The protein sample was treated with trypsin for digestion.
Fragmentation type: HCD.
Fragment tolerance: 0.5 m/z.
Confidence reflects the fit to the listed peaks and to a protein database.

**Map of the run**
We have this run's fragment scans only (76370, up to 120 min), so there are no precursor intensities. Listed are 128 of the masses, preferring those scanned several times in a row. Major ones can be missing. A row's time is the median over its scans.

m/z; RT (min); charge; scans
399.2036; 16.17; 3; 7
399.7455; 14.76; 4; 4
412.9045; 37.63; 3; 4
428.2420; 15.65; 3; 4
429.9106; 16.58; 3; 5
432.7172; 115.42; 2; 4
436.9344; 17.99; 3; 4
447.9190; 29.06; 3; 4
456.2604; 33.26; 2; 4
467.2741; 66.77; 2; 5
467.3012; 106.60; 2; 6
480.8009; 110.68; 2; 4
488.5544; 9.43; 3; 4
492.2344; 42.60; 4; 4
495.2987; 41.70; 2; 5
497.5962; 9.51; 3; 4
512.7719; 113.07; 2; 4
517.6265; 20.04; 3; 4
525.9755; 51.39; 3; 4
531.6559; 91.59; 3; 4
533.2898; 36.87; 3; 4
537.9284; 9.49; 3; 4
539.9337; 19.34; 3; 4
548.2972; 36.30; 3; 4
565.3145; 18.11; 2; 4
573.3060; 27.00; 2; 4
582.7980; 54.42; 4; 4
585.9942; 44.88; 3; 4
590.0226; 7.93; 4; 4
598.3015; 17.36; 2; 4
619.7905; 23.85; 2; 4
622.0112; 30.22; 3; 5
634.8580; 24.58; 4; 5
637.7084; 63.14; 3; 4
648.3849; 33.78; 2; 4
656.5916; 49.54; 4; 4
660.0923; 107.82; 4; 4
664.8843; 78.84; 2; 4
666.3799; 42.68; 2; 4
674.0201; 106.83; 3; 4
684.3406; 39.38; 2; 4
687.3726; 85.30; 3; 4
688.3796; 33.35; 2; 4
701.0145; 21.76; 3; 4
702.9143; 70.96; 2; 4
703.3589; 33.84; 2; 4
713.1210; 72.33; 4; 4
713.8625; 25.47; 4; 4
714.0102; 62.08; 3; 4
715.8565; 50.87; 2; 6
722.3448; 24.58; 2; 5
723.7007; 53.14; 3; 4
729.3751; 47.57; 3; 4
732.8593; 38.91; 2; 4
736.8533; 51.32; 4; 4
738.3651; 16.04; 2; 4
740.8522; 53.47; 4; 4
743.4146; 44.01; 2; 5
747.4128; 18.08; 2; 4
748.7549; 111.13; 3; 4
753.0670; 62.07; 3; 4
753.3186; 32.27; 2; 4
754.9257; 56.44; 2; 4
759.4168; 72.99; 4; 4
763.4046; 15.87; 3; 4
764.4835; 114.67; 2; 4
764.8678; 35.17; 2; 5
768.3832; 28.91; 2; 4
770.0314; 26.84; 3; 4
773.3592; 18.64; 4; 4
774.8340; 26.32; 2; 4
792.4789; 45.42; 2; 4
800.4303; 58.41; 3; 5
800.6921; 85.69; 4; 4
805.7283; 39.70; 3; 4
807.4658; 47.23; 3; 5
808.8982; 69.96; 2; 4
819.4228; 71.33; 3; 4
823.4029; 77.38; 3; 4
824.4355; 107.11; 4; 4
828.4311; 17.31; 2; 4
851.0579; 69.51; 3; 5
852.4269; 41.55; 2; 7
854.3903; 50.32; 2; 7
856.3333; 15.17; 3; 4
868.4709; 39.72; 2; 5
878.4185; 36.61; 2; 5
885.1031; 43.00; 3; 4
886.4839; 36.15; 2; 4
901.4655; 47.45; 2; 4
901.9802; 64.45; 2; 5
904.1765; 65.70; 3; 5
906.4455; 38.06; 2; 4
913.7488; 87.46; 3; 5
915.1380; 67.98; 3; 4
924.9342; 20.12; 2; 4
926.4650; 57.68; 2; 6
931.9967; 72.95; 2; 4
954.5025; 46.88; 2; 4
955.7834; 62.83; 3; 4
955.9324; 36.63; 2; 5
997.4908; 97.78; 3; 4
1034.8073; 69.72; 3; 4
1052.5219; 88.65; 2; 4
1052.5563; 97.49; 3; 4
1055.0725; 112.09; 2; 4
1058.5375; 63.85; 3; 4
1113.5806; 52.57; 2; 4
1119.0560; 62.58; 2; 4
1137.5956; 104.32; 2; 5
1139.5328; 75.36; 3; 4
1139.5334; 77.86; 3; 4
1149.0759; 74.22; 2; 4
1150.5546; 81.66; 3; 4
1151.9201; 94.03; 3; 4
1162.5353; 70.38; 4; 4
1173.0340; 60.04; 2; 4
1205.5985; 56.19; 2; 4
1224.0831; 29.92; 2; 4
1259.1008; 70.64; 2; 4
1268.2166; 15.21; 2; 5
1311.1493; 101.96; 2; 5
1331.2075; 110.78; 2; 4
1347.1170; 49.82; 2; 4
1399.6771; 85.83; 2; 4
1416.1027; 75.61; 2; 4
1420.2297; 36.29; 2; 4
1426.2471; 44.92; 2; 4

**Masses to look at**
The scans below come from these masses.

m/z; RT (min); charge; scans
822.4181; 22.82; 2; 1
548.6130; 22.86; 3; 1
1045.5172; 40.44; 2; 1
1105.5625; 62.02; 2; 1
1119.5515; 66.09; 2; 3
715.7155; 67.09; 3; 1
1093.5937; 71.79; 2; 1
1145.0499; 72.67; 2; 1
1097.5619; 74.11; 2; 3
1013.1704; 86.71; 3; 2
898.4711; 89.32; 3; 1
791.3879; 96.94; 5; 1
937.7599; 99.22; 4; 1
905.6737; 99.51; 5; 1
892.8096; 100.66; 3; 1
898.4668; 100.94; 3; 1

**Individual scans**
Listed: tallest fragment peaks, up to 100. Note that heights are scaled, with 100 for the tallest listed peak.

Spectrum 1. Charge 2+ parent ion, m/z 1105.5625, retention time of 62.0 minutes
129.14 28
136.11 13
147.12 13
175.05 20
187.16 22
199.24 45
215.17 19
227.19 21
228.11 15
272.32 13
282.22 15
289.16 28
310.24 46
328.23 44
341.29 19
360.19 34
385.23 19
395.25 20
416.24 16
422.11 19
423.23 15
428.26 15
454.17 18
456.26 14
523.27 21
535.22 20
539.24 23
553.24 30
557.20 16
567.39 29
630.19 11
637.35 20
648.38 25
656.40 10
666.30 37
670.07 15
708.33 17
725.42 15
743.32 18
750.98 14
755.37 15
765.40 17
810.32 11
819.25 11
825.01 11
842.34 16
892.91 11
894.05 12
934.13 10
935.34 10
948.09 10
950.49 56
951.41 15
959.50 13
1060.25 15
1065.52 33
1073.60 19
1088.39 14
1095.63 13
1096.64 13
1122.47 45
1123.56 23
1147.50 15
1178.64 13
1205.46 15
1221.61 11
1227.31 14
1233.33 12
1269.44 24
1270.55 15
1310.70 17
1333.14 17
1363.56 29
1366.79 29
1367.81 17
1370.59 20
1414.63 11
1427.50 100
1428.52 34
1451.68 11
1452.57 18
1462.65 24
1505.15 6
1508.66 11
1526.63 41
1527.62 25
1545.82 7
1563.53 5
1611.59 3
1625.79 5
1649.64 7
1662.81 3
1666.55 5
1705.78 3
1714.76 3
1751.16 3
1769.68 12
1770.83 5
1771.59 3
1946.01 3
Peak assignments: 147.12 = y1, 289.16 = y3, 360.19 = y4, 523.27 = y5, 637.35 = y6, 708.33 = y7, 950.49 = y10, 1065.52 = y11, 1122.47 = y12, 1269.44 = y13, 1370.59 = y14, 1427.50 = y15, 1526.63 = y16, 1625.79 = y17, 1769.68 = y19, 227.19 = b2, 328.23 = b3, 129.14 = y1-H2O, 1508.66 = y16-H2O, 310.24 = b3-H2O, 567.39 = b6-H2O, 666.30 = b7-H2O, 765.40 = b8-H2O, 199.24 = a2, 656.40 = a7, 1545.82 = a17, 136.11 = imm. Y, 951.41 = y10 iso1, 1123.56 = y12 iso1, 1270.55 = y13 iso1, 1428.52 = y15 iso1, 1527.62 = y16 iso1, 1770.83 = y19 iso1
Peptide: IITIGSVVGTM(ox)GN(deam)GGQANYAAAK
Estimated confidence: low
Lower-ranked matches: IITIGSVVGTM(ox)GNGGQ(deam)ANYAAAK, low
The doubt is over which residue is modified.

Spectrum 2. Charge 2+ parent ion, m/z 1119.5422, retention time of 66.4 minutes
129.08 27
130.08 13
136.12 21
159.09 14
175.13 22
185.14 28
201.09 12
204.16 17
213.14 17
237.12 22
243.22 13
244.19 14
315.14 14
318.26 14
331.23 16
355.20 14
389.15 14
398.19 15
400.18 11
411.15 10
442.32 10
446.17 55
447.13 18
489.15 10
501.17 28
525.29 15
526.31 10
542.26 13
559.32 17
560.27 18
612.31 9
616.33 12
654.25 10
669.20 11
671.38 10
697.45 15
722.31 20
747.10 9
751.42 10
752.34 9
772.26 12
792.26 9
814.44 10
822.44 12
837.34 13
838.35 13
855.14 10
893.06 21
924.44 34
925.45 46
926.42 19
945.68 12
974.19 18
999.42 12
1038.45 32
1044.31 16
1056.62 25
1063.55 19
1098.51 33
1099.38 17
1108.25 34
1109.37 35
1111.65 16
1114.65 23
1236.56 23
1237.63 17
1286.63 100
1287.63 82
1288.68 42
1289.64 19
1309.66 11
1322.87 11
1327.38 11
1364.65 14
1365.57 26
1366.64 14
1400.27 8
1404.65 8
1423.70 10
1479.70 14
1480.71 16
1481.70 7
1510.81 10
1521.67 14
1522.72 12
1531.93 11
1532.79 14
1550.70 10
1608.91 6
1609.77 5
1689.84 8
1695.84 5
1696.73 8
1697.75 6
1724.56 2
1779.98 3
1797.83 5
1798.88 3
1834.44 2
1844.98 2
Peak assignments: 204.16 = y2, 318.26 = y3, 389.15 = y4, 446.17 = y5, 559.32 = y6, 722.31 = y7, 837.34 = y8, 924.44 = y9, 1236.56 = y12, 654.25 = y13++, 1364.65 = y14, 1479.70 = y15, 1695.84 = y17, 213.14 = b2, 442.32 = b5, 129.08 = y1-H2O, 542.26 = y6-NH3, 925.45 = y19-H2O++, 525.29 = b6-H2O, 612.31 = b7-H2O, 185.14 = a2, 1286.63 = a14, 136.12 = imm. Y, 447.13 = y5 iso1, 1237.63 = y12 iso1
Peptide: VIGTATSEN(deam)GAQAISDYLGANGK
Estimated confidence: low
Lower-ranked matches: VIGTATSENGAQ(deam)AISDYLGANGK, very low
The doubt is over which residue is modified.

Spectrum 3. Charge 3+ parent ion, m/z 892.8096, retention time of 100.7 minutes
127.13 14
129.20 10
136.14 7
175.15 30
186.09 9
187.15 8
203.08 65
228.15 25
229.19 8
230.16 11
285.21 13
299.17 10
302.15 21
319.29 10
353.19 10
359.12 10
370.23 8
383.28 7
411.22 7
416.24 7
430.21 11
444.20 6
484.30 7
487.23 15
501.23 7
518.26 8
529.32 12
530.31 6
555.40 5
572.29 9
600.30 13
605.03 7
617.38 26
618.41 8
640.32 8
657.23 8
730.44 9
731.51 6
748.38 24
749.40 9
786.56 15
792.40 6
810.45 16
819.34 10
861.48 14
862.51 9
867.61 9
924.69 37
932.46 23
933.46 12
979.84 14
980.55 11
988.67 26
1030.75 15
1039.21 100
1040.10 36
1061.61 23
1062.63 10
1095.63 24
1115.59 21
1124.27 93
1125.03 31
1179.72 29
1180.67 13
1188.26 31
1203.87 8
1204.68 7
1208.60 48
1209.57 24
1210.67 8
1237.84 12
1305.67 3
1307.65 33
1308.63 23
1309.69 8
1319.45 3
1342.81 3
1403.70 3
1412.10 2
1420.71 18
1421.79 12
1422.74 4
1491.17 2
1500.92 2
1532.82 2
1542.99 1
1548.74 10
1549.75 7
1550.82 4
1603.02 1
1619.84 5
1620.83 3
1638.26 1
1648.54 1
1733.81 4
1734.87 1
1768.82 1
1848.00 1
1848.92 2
Peak assignments: 416.24 = y3, 617.38 = y5, 748.38 = y6, 861.48 = y7, 932.46 = y8, 1061.61 = y9, 1208.60 = y10, 605.03 = y10++, 1307.65 = y11, 1420.71 = y12, 1548.74 = y13, 1619.84 = y14, 810.45 = y14++, 1733.81 = y15, 867.61 = y15++, 1848.00 = y16, 924.69 = y16++, 988.67 = y17++, 1039.21 = y18++, 1095.63 = y19++, 1124.27 = y20++, 1188.26 = y21++, 792.40 = y21+++, 1237.84 = y22++, 203.08 = b2, 302.15 = b3, 430.21 = b4, 487.23 = b5, 600.30 = b6, 529.32 = b10++, 285.21 = y2-H2O, 1403.70 = y12-NH3, 175.15 = a2, 572.29 = a6, 1030.75 = b19++ or y18-NH3++, 1115.59 = y20-NH3++ or y20-H2O++, 618.41 = y5 iso1, 749.40 = y6 iso1, 862.51 = y7 iso1, 933.46 = y8 iso1, 1062.63 = y9 iso1, 1209.57 = y10 iso1, 1308.63 = y11 iso1, 1421.79 = y12 iso1, 1549.75 = y13 iso1, 1620.83 = y14 iso1, 1734.87 = y15 iso1
Peptide: AMVQGITQNNAQIVFEALMSNLRK
Estimated confidence: fairly high

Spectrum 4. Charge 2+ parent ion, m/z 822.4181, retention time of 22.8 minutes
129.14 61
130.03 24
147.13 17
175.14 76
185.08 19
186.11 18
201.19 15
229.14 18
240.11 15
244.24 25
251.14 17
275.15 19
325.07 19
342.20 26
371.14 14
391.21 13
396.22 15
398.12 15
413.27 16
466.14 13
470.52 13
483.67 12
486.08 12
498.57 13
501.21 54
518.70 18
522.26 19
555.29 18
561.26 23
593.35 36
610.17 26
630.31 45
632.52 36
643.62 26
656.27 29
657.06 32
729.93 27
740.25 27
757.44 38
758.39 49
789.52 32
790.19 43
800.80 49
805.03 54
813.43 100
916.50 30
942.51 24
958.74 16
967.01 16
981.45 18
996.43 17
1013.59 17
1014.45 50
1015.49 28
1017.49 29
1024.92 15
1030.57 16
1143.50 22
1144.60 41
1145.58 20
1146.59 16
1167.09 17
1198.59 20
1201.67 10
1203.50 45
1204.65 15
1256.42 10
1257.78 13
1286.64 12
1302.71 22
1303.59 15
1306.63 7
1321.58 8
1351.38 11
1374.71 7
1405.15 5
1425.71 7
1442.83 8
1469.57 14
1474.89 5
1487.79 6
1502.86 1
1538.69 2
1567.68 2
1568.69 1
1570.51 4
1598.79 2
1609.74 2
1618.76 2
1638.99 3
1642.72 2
Peak assignments: 175.14 = y1, 501.21 = y5, 630.31 = y6, 916.50 = y10, 1017.49 = y11, 1203.50 = y12, 1302.71 = y13, 729.93 = y14++, 186.11 = b2, 342.20 = b3, 1014.45 = b10, 1143.50 = b11, 1469.57 = b15, 229.14 = y2-NH3, 325.07 = b3-NH3, 996.43 = b10-H2O, 757.44 = a7, 413.27 = a4 or y4-NH3, 813.43 = prec-H2O++, 1015.49 = b10 iso1, 1204.65 = y12 iso1, 1303.59 = y13 iso1
Peptide: GQRVWTGGGDEAALAR
Estimated confidence: high

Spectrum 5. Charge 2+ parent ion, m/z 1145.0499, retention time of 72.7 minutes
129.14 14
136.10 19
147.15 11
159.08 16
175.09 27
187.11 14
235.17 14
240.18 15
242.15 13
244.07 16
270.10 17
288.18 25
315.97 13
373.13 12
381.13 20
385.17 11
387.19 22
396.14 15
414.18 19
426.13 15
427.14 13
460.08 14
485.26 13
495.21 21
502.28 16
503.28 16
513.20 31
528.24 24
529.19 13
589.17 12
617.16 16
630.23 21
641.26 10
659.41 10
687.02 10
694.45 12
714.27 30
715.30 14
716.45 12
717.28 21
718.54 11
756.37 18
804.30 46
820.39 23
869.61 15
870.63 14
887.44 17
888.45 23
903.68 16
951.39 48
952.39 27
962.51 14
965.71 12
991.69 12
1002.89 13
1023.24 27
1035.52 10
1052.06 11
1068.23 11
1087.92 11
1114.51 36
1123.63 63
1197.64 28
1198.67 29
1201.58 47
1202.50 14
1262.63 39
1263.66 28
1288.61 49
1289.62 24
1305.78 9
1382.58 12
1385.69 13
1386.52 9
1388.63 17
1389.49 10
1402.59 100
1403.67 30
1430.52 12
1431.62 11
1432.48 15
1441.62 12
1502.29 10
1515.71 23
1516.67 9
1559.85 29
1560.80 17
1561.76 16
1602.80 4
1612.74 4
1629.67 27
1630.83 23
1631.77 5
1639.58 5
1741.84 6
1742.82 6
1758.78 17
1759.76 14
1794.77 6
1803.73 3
Peak assignments: 387.19 = y3, 502.28 = y4, 630.23 = y5, 717.28 = y6, 804.30 = y7, 951.39 = y8, 1114.51 = y9, 1201.58 = y10, 1288.61 = y11, 1402.59 = y12, 1515.71 = y13, 1629.67 = y14, 1758.78 = y15, 887.44 = b9, 485.26 = y4-NH3, 1612.74 = y14-NH3, 1741.84 = y15-NH3, 270.10 = b3-H2O, 414.18 = b5-H2O, 513.20 = b6-H2O, 756.37 = b8-H2O, 147.15 = a2, 503.28 = a6, 175.09 = b2 or y1, 288.18 = y2 or b3, 136.10 = imm. Y, 952.39 = y8 iso1, 1202.50 = y10 iso1, 1289.62 = y11 iso1, 1403.67 = y12 iso1, 1516.67 = y13 iso1, 1630.83 = y14 iso1, 1742.82 = y15-NH3 iso1, 1759.76 = y15 iso1
Peptide: SSLSGVENLNSSYFSSQDVLR
Estimated confidence: high

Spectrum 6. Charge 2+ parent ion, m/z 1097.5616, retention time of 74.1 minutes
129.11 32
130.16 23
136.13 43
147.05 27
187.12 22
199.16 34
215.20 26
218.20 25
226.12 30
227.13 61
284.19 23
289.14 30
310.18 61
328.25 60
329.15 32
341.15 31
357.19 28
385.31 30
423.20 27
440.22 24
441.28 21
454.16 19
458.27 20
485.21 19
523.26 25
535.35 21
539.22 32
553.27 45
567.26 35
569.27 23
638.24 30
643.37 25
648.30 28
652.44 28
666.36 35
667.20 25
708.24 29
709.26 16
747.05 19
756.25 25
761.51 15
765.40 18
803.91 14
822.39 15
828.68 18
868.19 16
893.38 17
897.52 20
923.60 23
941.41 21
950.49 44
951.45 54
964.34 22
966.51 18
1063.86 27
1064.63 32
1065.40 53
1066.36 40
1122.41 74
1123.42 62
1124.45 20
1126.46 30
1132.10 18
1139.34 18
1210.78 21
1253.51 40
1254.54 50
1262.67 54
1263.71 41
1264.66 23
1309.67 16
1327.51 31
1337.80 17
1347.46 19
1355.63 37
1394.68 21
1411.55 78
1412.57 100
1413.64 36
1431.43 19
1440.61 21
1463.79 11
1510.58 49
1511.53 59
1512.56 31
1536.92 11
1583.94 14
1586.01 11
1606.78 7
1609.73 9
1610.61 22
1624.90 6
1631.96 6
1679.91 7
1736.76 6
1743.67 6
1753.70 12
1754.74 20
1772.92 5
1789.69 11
Peak assignments: 147.05 = y1, 218.20 = y2, 289.14 = y3, 523.26 = y5, 708.24 = y7, 893.38 = y9, 950.49 = y10, 1065.40 = y11, 1122.41 = y12, 1253.51 = y13, 1411.55 = y15, 1510.58 = y16, 756.25 = y16++, 1609.73 = y17, 1753.70 = y19, 227.13 = b2, 328.25 = b3, 441.28 = b4, 941.41 = b10, 129.11 = y1-H2O, 1679.91 = y18-NH3, 1736.76 = y19-NH3, 310.18 = b3-H2O, 423.20 = b4-H2O, 567.26 = b6-H2O, 666.36 = b7-H2O, 765.40 = b8-H2O, 822.39 = b9-H2O, 923.60 = b10-H2O, 199.16 = a2, 136.13 = imm. Y, 709.26 = y7 iso1, 1066.36 = y11 iso1, 1123.42 = y12 iso1
Peptide: IITIGSVVGTMGN(deam)GGQANYAAAK
Estimated confidence: medium
Lower-ranked matches: IITIGSVVGTMGNGGQAN(deam)YAAAK, very low
The doubt is over which residue is modified.

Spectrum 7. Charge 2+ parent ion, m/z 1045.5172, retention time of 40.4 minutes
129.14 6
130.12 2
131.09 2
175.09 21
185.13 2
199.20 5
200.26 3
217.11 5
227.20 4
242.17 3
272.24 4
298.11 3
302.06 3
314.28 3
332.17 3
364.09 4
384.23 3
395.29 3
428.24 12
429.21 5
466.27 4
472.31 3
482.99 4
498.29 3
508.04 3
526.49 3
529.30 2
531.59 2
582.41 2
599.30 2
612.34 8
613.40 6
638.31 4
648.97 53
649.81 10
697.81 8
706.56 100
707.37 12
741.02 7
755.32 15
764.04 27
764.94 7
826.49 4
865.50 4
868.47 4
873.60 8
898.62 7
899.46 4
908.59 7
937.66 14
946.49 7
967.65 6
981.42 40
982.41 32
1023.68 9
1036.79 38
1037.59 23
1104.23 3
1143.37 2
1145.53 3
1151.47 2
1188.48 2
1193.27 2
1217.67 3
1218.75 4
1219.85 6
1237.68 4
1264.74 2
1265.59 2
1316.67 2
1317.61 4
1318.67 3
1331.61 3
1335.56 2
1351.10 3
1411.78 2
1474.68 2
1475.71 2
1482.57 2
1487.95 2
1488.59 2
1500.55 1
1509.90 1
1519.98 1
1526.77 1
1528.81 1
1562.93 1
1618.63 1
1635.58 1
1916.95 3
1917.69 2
Peak assignments: 175.09 = y1, 755.32 = y6, 826.49 = y7, 648.97 = y11++, 1411.78 = y12, 706.56 = y12++, 1526.77 = y13, 764.04 = y13++, 937.66 = y16++, 217.11 = b2, 364.09 = b3, 865.50 = b8, 1335.56 = b12, 314.28 = y2-NH3, 946.49 = y8-NH3, 199.20 = b2-H2O, 1317.61 = b12-H2O, 697.81 = y12-H2O++ or y12-NH3++, 1036.79 = prec-H2O++
Peptide: SEFAEN(deam)DAYVHATPLIRR
Estimated confidence: high

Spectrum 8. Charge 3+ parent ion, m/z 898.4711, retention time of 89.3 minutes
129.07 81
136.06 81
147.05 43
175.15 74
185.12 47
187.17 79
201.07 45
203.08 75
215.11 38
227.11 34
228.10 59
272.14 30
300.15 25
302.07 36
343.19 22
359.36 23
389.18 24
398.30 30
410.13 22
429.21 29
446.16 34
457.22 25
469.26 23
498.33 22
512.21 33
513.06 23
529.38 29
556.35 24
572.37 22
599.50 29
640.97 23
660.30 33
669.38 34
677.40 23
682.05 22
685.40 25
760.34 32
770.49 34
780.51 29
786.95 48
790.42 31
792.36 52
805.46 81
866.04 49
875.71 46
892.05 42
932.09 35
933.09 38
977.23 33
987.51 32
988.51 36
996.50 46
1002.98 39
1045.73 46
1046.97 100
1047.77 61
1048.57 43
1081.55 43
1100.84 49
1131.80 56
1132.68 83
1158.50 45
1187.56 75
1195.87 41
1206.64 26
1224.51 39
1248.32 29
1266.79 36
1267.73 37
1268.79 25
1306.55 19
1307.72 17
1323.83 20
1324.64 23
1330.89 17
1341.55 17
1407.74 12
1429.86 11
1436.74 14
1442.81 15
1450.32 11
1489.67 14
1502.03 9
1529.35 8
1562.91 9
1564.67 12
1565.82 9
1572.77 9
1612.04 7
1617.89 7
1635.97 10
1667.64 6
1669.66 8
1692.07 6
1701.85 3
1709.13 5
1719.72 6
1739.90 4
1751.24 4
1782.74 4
Peak assignments: 147.05 = y1, 1224.51 = y10, 1323.83 = y11, 1436.74 = y12, 1564.67 = y13, 1635.97 = y14, 875.71 = y15++, 996.50 = y17++, 1046.97 = y18++, 203.08 = b2, 302.07 = b3, 529.38 = b10++, 685.40 = b13++, 1195.87 = b22++, 129.07 = y1-H2O, 398.30 = y3-H2O, 599.50 = y5-H2O, 1206.64 = y10-H2O, 1306.55 = y11-NH3, 1617.89 = y14-H2O, 185.12 = b2-H2O, 469.26 = b5-H2O, 175.15 = a2, 572.37 = a6, 1307.72 = y11-NH3 iso1, 1565.82 = y13 iso1
Peptide: AMVQGITQNNAQIVFEALM(ox)SNLRK via the M+1 peak
Estimated confidence: high

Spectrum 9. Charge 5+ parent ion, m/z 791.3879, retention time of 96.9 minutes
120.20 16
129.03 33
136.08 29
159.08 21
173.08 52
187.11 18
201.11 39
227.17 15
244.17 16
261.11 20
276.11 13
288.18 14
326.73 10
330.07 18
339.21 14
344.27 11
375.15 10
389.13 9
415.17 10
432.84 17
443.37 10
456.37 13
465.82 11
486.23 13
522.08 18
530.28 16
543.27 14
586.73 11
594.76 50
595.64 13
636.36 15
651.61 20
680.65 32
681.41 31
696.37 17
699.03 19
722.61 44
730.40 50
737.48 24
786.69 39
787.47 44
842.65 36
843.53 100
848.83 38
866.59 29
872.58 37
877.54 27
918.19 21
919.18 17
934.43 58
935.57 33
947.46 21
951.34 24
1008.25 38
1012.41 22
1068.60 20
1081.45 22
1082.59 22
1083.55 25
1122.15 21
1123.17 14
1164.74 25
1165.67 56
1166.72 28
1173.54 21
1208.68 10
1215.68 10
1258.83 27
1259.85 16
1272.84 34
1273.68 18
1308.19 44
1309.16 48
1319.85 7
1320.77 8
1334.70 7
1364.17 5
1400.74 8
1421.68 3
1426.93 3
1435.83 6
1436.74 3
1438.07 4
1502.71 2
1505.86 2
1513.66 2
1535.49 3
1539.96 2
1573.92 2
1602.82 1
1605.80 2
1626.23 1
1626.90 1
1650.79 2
Peak assignments: 276.11 = y2, 375.15 = y3, 877.54 = y8, 934.43 = y9, 1081.45 = y10, 173.08 = b3++, 543.27 = b5, 680.65 = b6, 465.82 = b8++, 530.28 = b9++, 594.76 = b10++, 651.61 = b11++, 699.03 = b17+++, 722.61 = b18+++, 1164.74 = b19++, 1272.84 = b21++, 848.83 = b21+++, 1308.19 = b22++, 872.58 = b22+++, 1435.83 = b25++, 129.03 = y1-H2O, 1319.85 = y13-NH3, 1426.93 = b25-H2O++, 787.47 = prec-H2O^5, 120.20 = imm. F, 136.08 = imm. Y, 935.57 = y9 iso1, 1320.77 = y13-NH3 iso1
Peptide: GMRVVHSYEELEENYTRAYSEALAAFGNGALFVEK via the M+2 peak
Estimated confidence: fairly high
Lower-ranked matches: GMRVVHSYEELEEN(deam)YTRAYSEALAAFGNGALFVEK via the M+1 peak, very low
The 1 Da shift has two readings: isotope or deamidation.

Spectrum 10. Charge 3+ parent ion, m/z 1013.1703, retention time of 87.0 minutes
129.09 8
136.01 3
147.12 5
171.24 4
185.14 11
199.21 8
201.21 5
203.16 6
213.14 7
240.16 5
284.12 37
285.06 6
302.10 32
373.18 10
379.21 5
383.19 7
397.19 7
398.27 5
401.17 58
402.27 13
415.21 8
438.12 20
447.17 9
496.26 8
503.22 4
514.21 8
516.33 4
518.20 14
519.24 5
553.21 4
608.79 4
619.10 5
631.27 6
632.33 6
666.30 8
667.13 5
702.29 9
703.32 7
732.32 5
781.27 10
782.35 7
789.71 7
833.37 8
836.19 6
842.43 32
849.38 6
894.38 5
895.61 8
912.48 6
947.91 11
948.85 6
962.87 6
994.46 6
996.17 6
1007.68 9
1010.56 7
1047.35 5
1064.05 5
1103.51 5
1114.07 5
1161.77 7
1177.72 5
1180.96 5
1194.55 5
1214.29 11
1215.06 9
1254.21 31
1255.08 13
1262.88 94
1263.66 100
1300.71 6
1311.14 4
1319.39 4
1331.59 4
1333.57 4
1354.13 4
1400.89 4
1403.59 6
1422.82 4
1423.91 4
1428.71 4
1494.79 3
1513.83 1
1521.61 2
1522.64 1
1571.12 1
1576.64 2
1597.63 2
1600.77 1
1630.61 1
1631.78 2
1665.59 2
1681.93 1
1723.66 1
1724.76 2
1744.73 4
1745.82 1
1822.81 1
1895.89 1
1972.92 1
Peak assignments: 147.12 = y1, 447.17 = y4, 518.20 = y5, 631.27 = y6, 702.29 = y7, 1194.55 = y11, 1631.78 = y15, 1744.73 = y16, 1972.92 = y18, 1214.29 = y22++, 1262.88 = y23++, 842.43 = y23+++, 203.16 = b2, 302.10 = b3, 401.17 = b4, 514.21 = b5, 129.09 = y1-H2O, 185.14 = b2-H2O, 284.12 = b3-H2O, 383.19 = b4-H2O, 496.26 = b5-H2O, 373.18 = a4, 402.27 = b4 iso1, 519.24 = y5 iso1, 1745.82 = y16 iso1
Peptide: TTVVIPPQNDIDLHANDMN(deam)FVAIAENGK
Estimated confidence: fairly high
Lower-ranked matches: TTVVIPPQNDIDLHAN(deam)DMNFVAIAENGK, very low
The doubt is over which residue is modified.

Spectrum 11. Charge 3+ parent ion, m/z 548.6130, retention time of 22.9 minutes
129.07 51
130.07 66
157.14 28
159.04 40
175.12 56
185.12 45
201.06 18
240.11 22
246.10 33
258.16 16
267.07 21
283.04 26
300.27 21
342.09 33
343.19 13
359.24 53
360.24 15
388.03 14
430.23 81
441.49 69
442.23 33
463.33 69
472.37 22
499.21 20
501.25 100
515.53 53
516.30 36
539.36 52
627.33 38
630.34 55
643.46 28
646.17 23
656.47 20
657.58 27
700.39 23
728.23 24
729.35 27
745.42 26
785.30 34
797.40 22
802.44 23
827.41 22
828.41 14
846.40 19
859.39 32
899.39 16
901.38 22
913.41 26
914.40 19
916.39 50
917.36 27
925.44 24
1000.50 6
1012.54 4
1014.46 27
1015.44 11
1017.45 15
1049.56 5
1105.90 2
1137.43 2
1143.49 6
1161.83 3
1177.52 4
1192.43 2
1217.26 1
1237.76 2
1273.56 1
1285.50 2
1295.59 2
Same neutral mass as scan 4, at another charge and at about the same time. Recurring here: that scan's b3, b10, b11, y1, y5, y6, y10 and y11.
Peak assignments: 175.12 = y1, 246.10 = y2, 359.24 = y3, 430.23 = y4, 501.25 = y5, 630.34 = y6, 745.42 = y7, 802.44 = y8, 859.39 = y9, 916.39 = y10, 1017.45 = y11, 342.09 = b3, 627.33 = b5, 785.30 = b7, 899.39 = b9, 1014.46 = b10, 1143.49 = b11, 1285.50 = b13, 157.14 = y1-H2O, 1000.50 = y11-NH3, 499.21 = b10-NH3++ or b10-H2O++, 728.23 = b6 or y7-NH3, 159.04 = imm. W, 360.24 = y3 iso1, 917.36 = y10 iso1, 1015.44 = b10 iso1
Peptide: GQRVWTGGGDEAALAR
Estimated confidence: high

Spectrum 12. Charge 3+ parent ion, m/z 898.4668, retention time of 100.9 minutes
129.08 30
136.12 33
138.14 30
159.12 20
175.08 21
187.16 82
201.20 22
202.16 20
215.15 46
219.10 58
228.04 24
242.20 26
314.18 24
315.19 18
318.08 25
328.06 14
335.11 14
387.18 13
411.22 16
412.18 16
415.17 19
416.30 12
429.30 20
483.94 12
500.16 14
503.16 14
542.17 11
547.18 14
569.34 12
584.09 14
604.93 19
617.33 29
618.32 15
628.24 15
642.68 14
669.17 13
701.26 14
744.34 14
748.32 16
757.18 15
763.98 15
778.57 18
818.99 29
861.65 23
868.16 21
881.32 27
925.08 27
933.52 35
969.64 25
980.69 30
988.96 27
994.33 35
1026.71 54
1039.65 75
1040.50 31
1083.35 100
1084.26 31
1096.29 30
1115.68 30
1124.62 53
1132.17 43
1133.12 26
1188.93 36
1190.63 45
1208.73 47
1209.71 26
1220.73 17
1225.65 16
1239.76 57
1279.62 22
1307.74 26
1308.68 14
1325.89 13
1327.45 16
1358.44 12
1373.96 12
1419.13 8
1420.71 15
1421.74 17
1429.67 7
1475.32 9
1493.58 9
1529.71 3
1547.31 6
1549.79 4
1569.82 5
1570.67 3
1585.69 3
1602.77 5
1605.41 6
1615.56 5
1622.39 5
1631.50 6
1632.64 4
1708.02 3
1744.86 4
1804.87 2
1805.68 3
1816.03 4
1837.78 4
Against scan 3, the neutral mass is about 16.97 Da heavier. Shared peaks include that scan's y10, y10++, y11, y12, y16++, y17++, y18++ and y20++.
Peak assignments: 617.33 = y5, 748.32 = y6, 861.65 = y7, 1208.73 = y10, 604.93 = y10++, 1307.74 = y11, 1420.71 = y12, 1549.79 = y13, 868.16 = y15++, 925.08 = y16++, 988.96 = y17++, 1039.65 = y18++, 1096.29 = y19++, 1124.62 = y20++, 1188.93 = y21++, 219.10 = b2, 318.08 = b3, 503.16 = b5, 881.32 = b16++, 129.08 = y1-H2O, 1602.77 = y14-H2O, 201.20 = b2-H2O, 1744.86 = b16-NH3, 618.32 = y5 iso1, 1209.71 = y10 iso1, 1308.68 = y11 iso1
Peptide: AM(ox)VQGITQNNAQ(deam)IVFEALMSNLRK
Estimated confidence: medium
Lower-ranked matches: AM(ox)VQGITQNN(deam)AQIVFEALMSNLRK, very low
The doubt is over which residue is modified.

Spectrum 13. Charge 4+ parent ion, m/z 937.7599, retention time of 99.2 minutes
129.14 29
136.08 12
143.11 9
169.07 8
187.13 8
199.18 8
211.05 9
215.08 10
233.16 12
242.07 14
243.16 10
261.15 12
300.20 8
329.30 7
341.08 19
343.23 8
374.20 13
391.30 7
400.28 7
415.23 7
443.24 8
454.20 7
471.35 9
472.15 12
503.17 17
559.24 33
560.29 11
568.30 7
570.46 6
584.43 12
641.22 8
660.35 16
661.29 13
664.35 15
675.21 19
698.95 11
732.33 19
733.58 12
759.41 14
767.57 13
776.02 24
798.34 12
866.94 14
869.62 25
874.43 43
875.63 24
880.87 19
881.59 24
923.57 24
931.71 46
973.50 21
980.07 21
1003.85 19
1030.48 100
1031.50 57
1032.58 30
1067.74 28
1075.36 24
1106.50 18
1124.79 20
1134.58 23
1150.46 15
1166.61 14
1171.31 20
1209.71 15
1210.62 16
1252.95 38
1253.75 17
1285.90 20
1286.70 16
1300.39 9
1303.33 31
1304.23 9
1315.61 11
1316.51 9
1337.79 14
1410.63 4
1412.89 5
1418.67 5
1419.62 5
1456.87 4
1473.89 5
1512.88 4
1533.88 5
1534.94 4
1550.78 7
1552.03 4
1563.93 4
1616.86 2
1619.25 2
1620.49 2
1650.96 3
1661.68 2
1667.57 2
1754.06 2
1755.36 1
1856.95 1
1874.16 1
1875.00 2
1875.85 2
Peak assignments: 391.30 = y3, 559.24 = y5, 660.35 = y6, 759.41 = y7, 874.43 = y8, 973.50 = y9, 1030.48 = y10, 1315.61 = y13, 1875.00 = y18, 242.07 = b2, 343.23 = b3, 584.43 = b5, 1210.62 = b11, 1550.78 = b14, 776.02 = b14++, 1874.16 = b17, 1067.74 = b19++, 1303.33 = b24++, 129.14 = y1-H2O, 374.20 = y3-NH3, 1418.67 = b13-H2O, 1419.62 = b13-NH3, 1533.88 = b14-NH3, 136.08 = imm. Y, 560.29 = y5 iso1, 875.63 = y8 iso1, 1031.50 = y10 iso1, 1316.51 = y13 iso1, 1534.94 = b14-NH3 iso1, 1875.85 = y18 iso1
Peptide: KITLQN(deam)GKLNVPENPIIPYIEGDGIGVDVTPAMLK
Estimated confidence: medium
Lower-ranked matches: KITLQNGKLN(deam)VPENPIIPYIEGDGIGVDVTPAMLK, very low
The doubt is over which residue is modified.

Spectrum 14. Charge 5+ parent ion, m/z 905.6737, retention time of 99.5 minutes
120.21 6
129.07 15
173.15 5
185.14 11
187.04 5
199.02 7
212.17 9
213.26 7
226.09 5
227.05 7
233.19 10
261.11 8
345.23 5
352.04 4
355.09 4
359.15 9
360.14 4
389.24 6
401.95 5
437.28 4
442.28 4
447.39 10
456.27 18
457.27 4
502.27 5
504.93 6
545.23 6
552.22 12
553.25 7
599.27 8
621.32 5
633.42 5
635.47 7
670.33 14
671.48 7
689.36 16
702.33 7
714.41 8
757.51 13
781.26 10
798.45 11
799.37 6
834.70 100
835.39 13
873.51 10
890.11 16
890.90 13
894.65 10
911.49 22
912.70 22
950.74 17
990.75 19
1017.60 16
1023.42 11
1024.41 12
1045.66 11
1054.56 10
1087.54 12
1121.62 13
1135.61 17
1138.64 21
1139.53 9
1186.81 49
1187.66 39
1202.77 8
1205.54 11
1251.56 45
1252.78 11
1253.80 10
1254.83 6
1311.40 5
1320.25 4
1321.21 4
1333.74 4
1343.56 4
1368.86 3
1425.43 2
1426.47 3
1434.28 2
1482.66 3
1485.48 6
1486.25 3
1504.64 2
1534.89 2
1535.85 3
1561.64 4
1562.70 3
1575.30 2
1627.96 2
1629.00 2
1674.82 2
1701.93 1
Peak assignments: 389.24 = y3, 552.22 = y4, 689.36 = y5, 401.95 = y6++, 873.51 = y7, 437.28 = y7++, 1504.64 = y12, 1561.64 = y13, 1674.82 = y14, 1135.61 = y20++, 757.51 = y20+++, 1485.48 = y26++, 187.04 = b3++, 599.27 = b5, 670.33 = b6, 798.45 = b7, 911.49 = b8, 456.27 = b8++, 504.93 = b9++, 635.47 = b11++, 1368.86 = b24++, 1425.43 = b25++, 226.09 = b2-H2O, 227.05 = b2-NH3, 355.09 = b3-H2O, 1251.56 = b11-H2O, 129.07 = a1, 781.26 = y13++ or b7-NH3, 894.65 = y15++ or b8-NH3, 990.75 = y26+++ or b9-H2O, 1023.42 = y18++ or y27+++, 120.21 = imm. F, 671.48 = b6 iso1, 799.37 = b7 iso1, 1562.70 = y13 iso1
Peptide: RSELIAKIPNFWVTTFVNHPQVSALLGEEDEEALHYLTR via the M+1 peak
Estimated confidence: medium
Lower-ranked matches: RSELIAKIPNFWVTTFVN(deam)HPQVSALLGEEDEEALHYLTR, very low

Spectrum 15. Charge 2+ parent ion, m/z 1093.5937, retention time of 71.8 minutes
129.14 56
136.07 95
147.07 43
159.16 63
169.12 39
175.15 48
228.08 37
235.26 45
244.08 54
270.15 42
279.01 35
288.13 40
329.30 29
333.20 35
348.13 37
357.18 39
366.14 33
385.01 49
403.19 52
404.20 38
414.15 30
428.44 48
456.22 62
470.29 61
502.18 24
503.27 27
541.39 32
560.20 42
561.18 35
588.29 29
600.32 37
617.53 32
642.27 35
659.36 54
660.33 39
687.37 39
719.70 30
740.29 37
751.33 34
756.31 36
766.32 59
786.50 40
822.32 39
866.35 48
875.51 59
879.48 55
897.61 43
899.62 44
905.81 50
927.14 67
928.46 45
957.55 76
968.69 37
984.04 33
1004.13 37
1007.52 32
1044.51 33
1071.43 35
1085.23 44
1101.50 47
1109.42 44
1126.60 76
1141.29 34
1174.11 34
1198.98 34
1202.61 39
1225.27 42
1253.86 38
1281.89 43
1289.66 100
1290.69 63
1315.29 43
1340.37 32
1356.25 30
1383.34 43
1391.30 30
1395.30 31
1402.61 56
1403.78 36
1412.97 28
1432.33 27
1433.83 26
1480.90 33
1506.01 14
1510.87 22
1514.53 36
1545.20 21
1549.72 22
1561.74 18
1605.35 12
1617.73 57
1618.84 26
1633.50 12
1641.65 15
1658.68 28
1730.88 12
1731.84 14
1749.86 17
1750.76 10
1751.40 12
Peak assignments: 175.15 = y1, 403.19 = y4, 502.18 = y5, 957.55 = y10, 1044.51 = y11, 1101.50 = y12, 1202.61 = y13, 1289.66 = y14, 1402.61 = y15, 1617.73 = y18, 1730.88 = y19, 357.18 = b4, 456.22 = b5, 897.61 = b10, 766.32 = b9-H2O, 879.48 = b10-H2O, 329.30 = a4 or y3-NH3, 1290.69 = y14 iso1, 1403.78 = y15 iso1, 1618.84 = y18 iso1, 1731.84 = y19 iso1
Peptide: LVSGVLGSALSTGSPSLSAVGNGR
Estimated confidence: high

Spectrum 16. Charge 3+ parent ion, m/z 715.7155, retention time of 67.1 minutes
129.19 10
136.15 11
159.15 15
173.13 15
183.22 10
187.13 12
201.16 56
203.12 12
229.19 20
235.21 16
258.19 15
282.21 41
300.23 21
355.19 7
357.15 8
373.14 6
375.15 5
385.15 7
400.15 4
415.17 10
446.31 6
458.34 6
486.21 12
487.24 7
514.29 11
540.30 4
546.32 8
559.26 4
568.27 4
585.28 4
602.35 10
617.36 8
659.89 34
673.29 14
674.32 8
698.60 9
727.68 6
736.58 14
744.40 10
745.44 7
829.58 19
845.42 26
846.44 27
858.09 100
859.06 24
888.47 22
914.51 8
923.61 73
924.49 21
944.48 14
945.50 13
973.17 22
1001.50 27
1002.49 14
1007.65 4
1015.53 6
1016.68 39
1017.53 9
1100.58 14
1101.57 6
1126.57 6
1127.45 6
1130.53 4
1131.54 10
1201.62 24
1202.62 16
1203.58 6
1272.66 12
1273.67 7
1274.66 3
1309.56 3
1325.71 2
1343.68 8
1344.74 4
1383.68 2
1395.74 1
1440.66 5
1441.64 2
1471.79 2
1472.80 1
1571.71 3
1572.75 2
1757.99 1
Peak assignments: 546.32 = y4, 617.36 = y5, 888.47 = y8, 1001.50 = y9, 1100.58 = y10, 1201.62 = y11, 1272.66 = y12, 1343.68 = y13, 1471.79 = y14, 736.58 = y14++, 829.58 = y16++, 858.09 = y17++, 923.61 = y18++, 973.17 = y19++, 1016.68 = y20++, 201.16 = b2, 300.23 = b3, 944.48 = b10, 258.19 = y2-NH3, 373.14 = y3-NH3, 1325.71 = y13-H2O, 914.51 = y18-H2O++, 1007.65 = y20-H2O++, 183.22 = b2-H2O, 282.21 = b3-H2O, 514.29 = b11-H2O++, 1126.57 = b12-H2O, 173.13 = a2, 845.42 = a9, 129.19 = y1-H2O or y2-H2O++, 1002.49 = y9 iso1, 1101.57 = y10 iso1, 1202.62 = y11 iso1, 1273.67 = y12 iso1, 1344.74 = y13 iso1, 1472.80 = y14 iso1
Peptide: ISVMGGEQAATVLATVARDQK
Estimated confidence: high

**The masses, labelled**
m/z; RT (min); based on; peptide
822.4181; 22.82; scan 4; GQRVWTGGGDEAALAR
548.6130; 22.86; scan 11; GQRVWTGGGDEAALAR
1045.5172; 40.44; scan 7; SEFAEN(deam)DAYVHATPLIRR
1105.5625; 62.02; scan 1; IITIGSVVGTM(ox)GN(deam)GGQANYAAAK (site uncertain)
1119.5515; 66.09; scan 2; VIGTATSEN(deam)GAQAISDYLGANGK (uncertain)
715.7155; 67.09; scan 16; ISVMGGEQAATVLATVARDQK
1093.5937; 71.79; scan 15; LVSGVLGSALSTGSPSLSAVGNGR
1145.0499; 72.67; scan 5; SSLSGVENLNSSYFSSQDVLR
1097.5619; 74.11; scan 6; IITIGSVVGTMGN(deam)GGQANYAAAK (site uncertain)
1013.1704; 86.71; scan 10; TTVVIPPQNDIDLHANDMN(deam)FVAIAENGK (site uncertain)
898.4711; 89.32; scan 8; AMVQGITQNNAQIVFEALM(ox)SNLRK via the M+1 peak
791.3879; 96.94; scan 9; GMRVVHSYEELEENYTRAYSEALAAFGNGALFVEK via the M+2 peak
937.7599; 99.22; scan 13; KITLQN(deam)GKLNVPENPIIPYIEGDGIGVDVTPAMLK (site uncertain)
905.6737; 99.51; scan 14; RSELIAKIPNFWVTTFVNHPQVSALLGEEDEEALHYLTR via the M+1 peak (modification uncertain)
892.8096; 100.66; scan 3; AMVQGITQNNAQIVFEALMSNLRK
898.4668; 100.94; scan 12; AM(ox)VQGITQNNAQ(deam)IVFEALMSNLRK (site uncertain)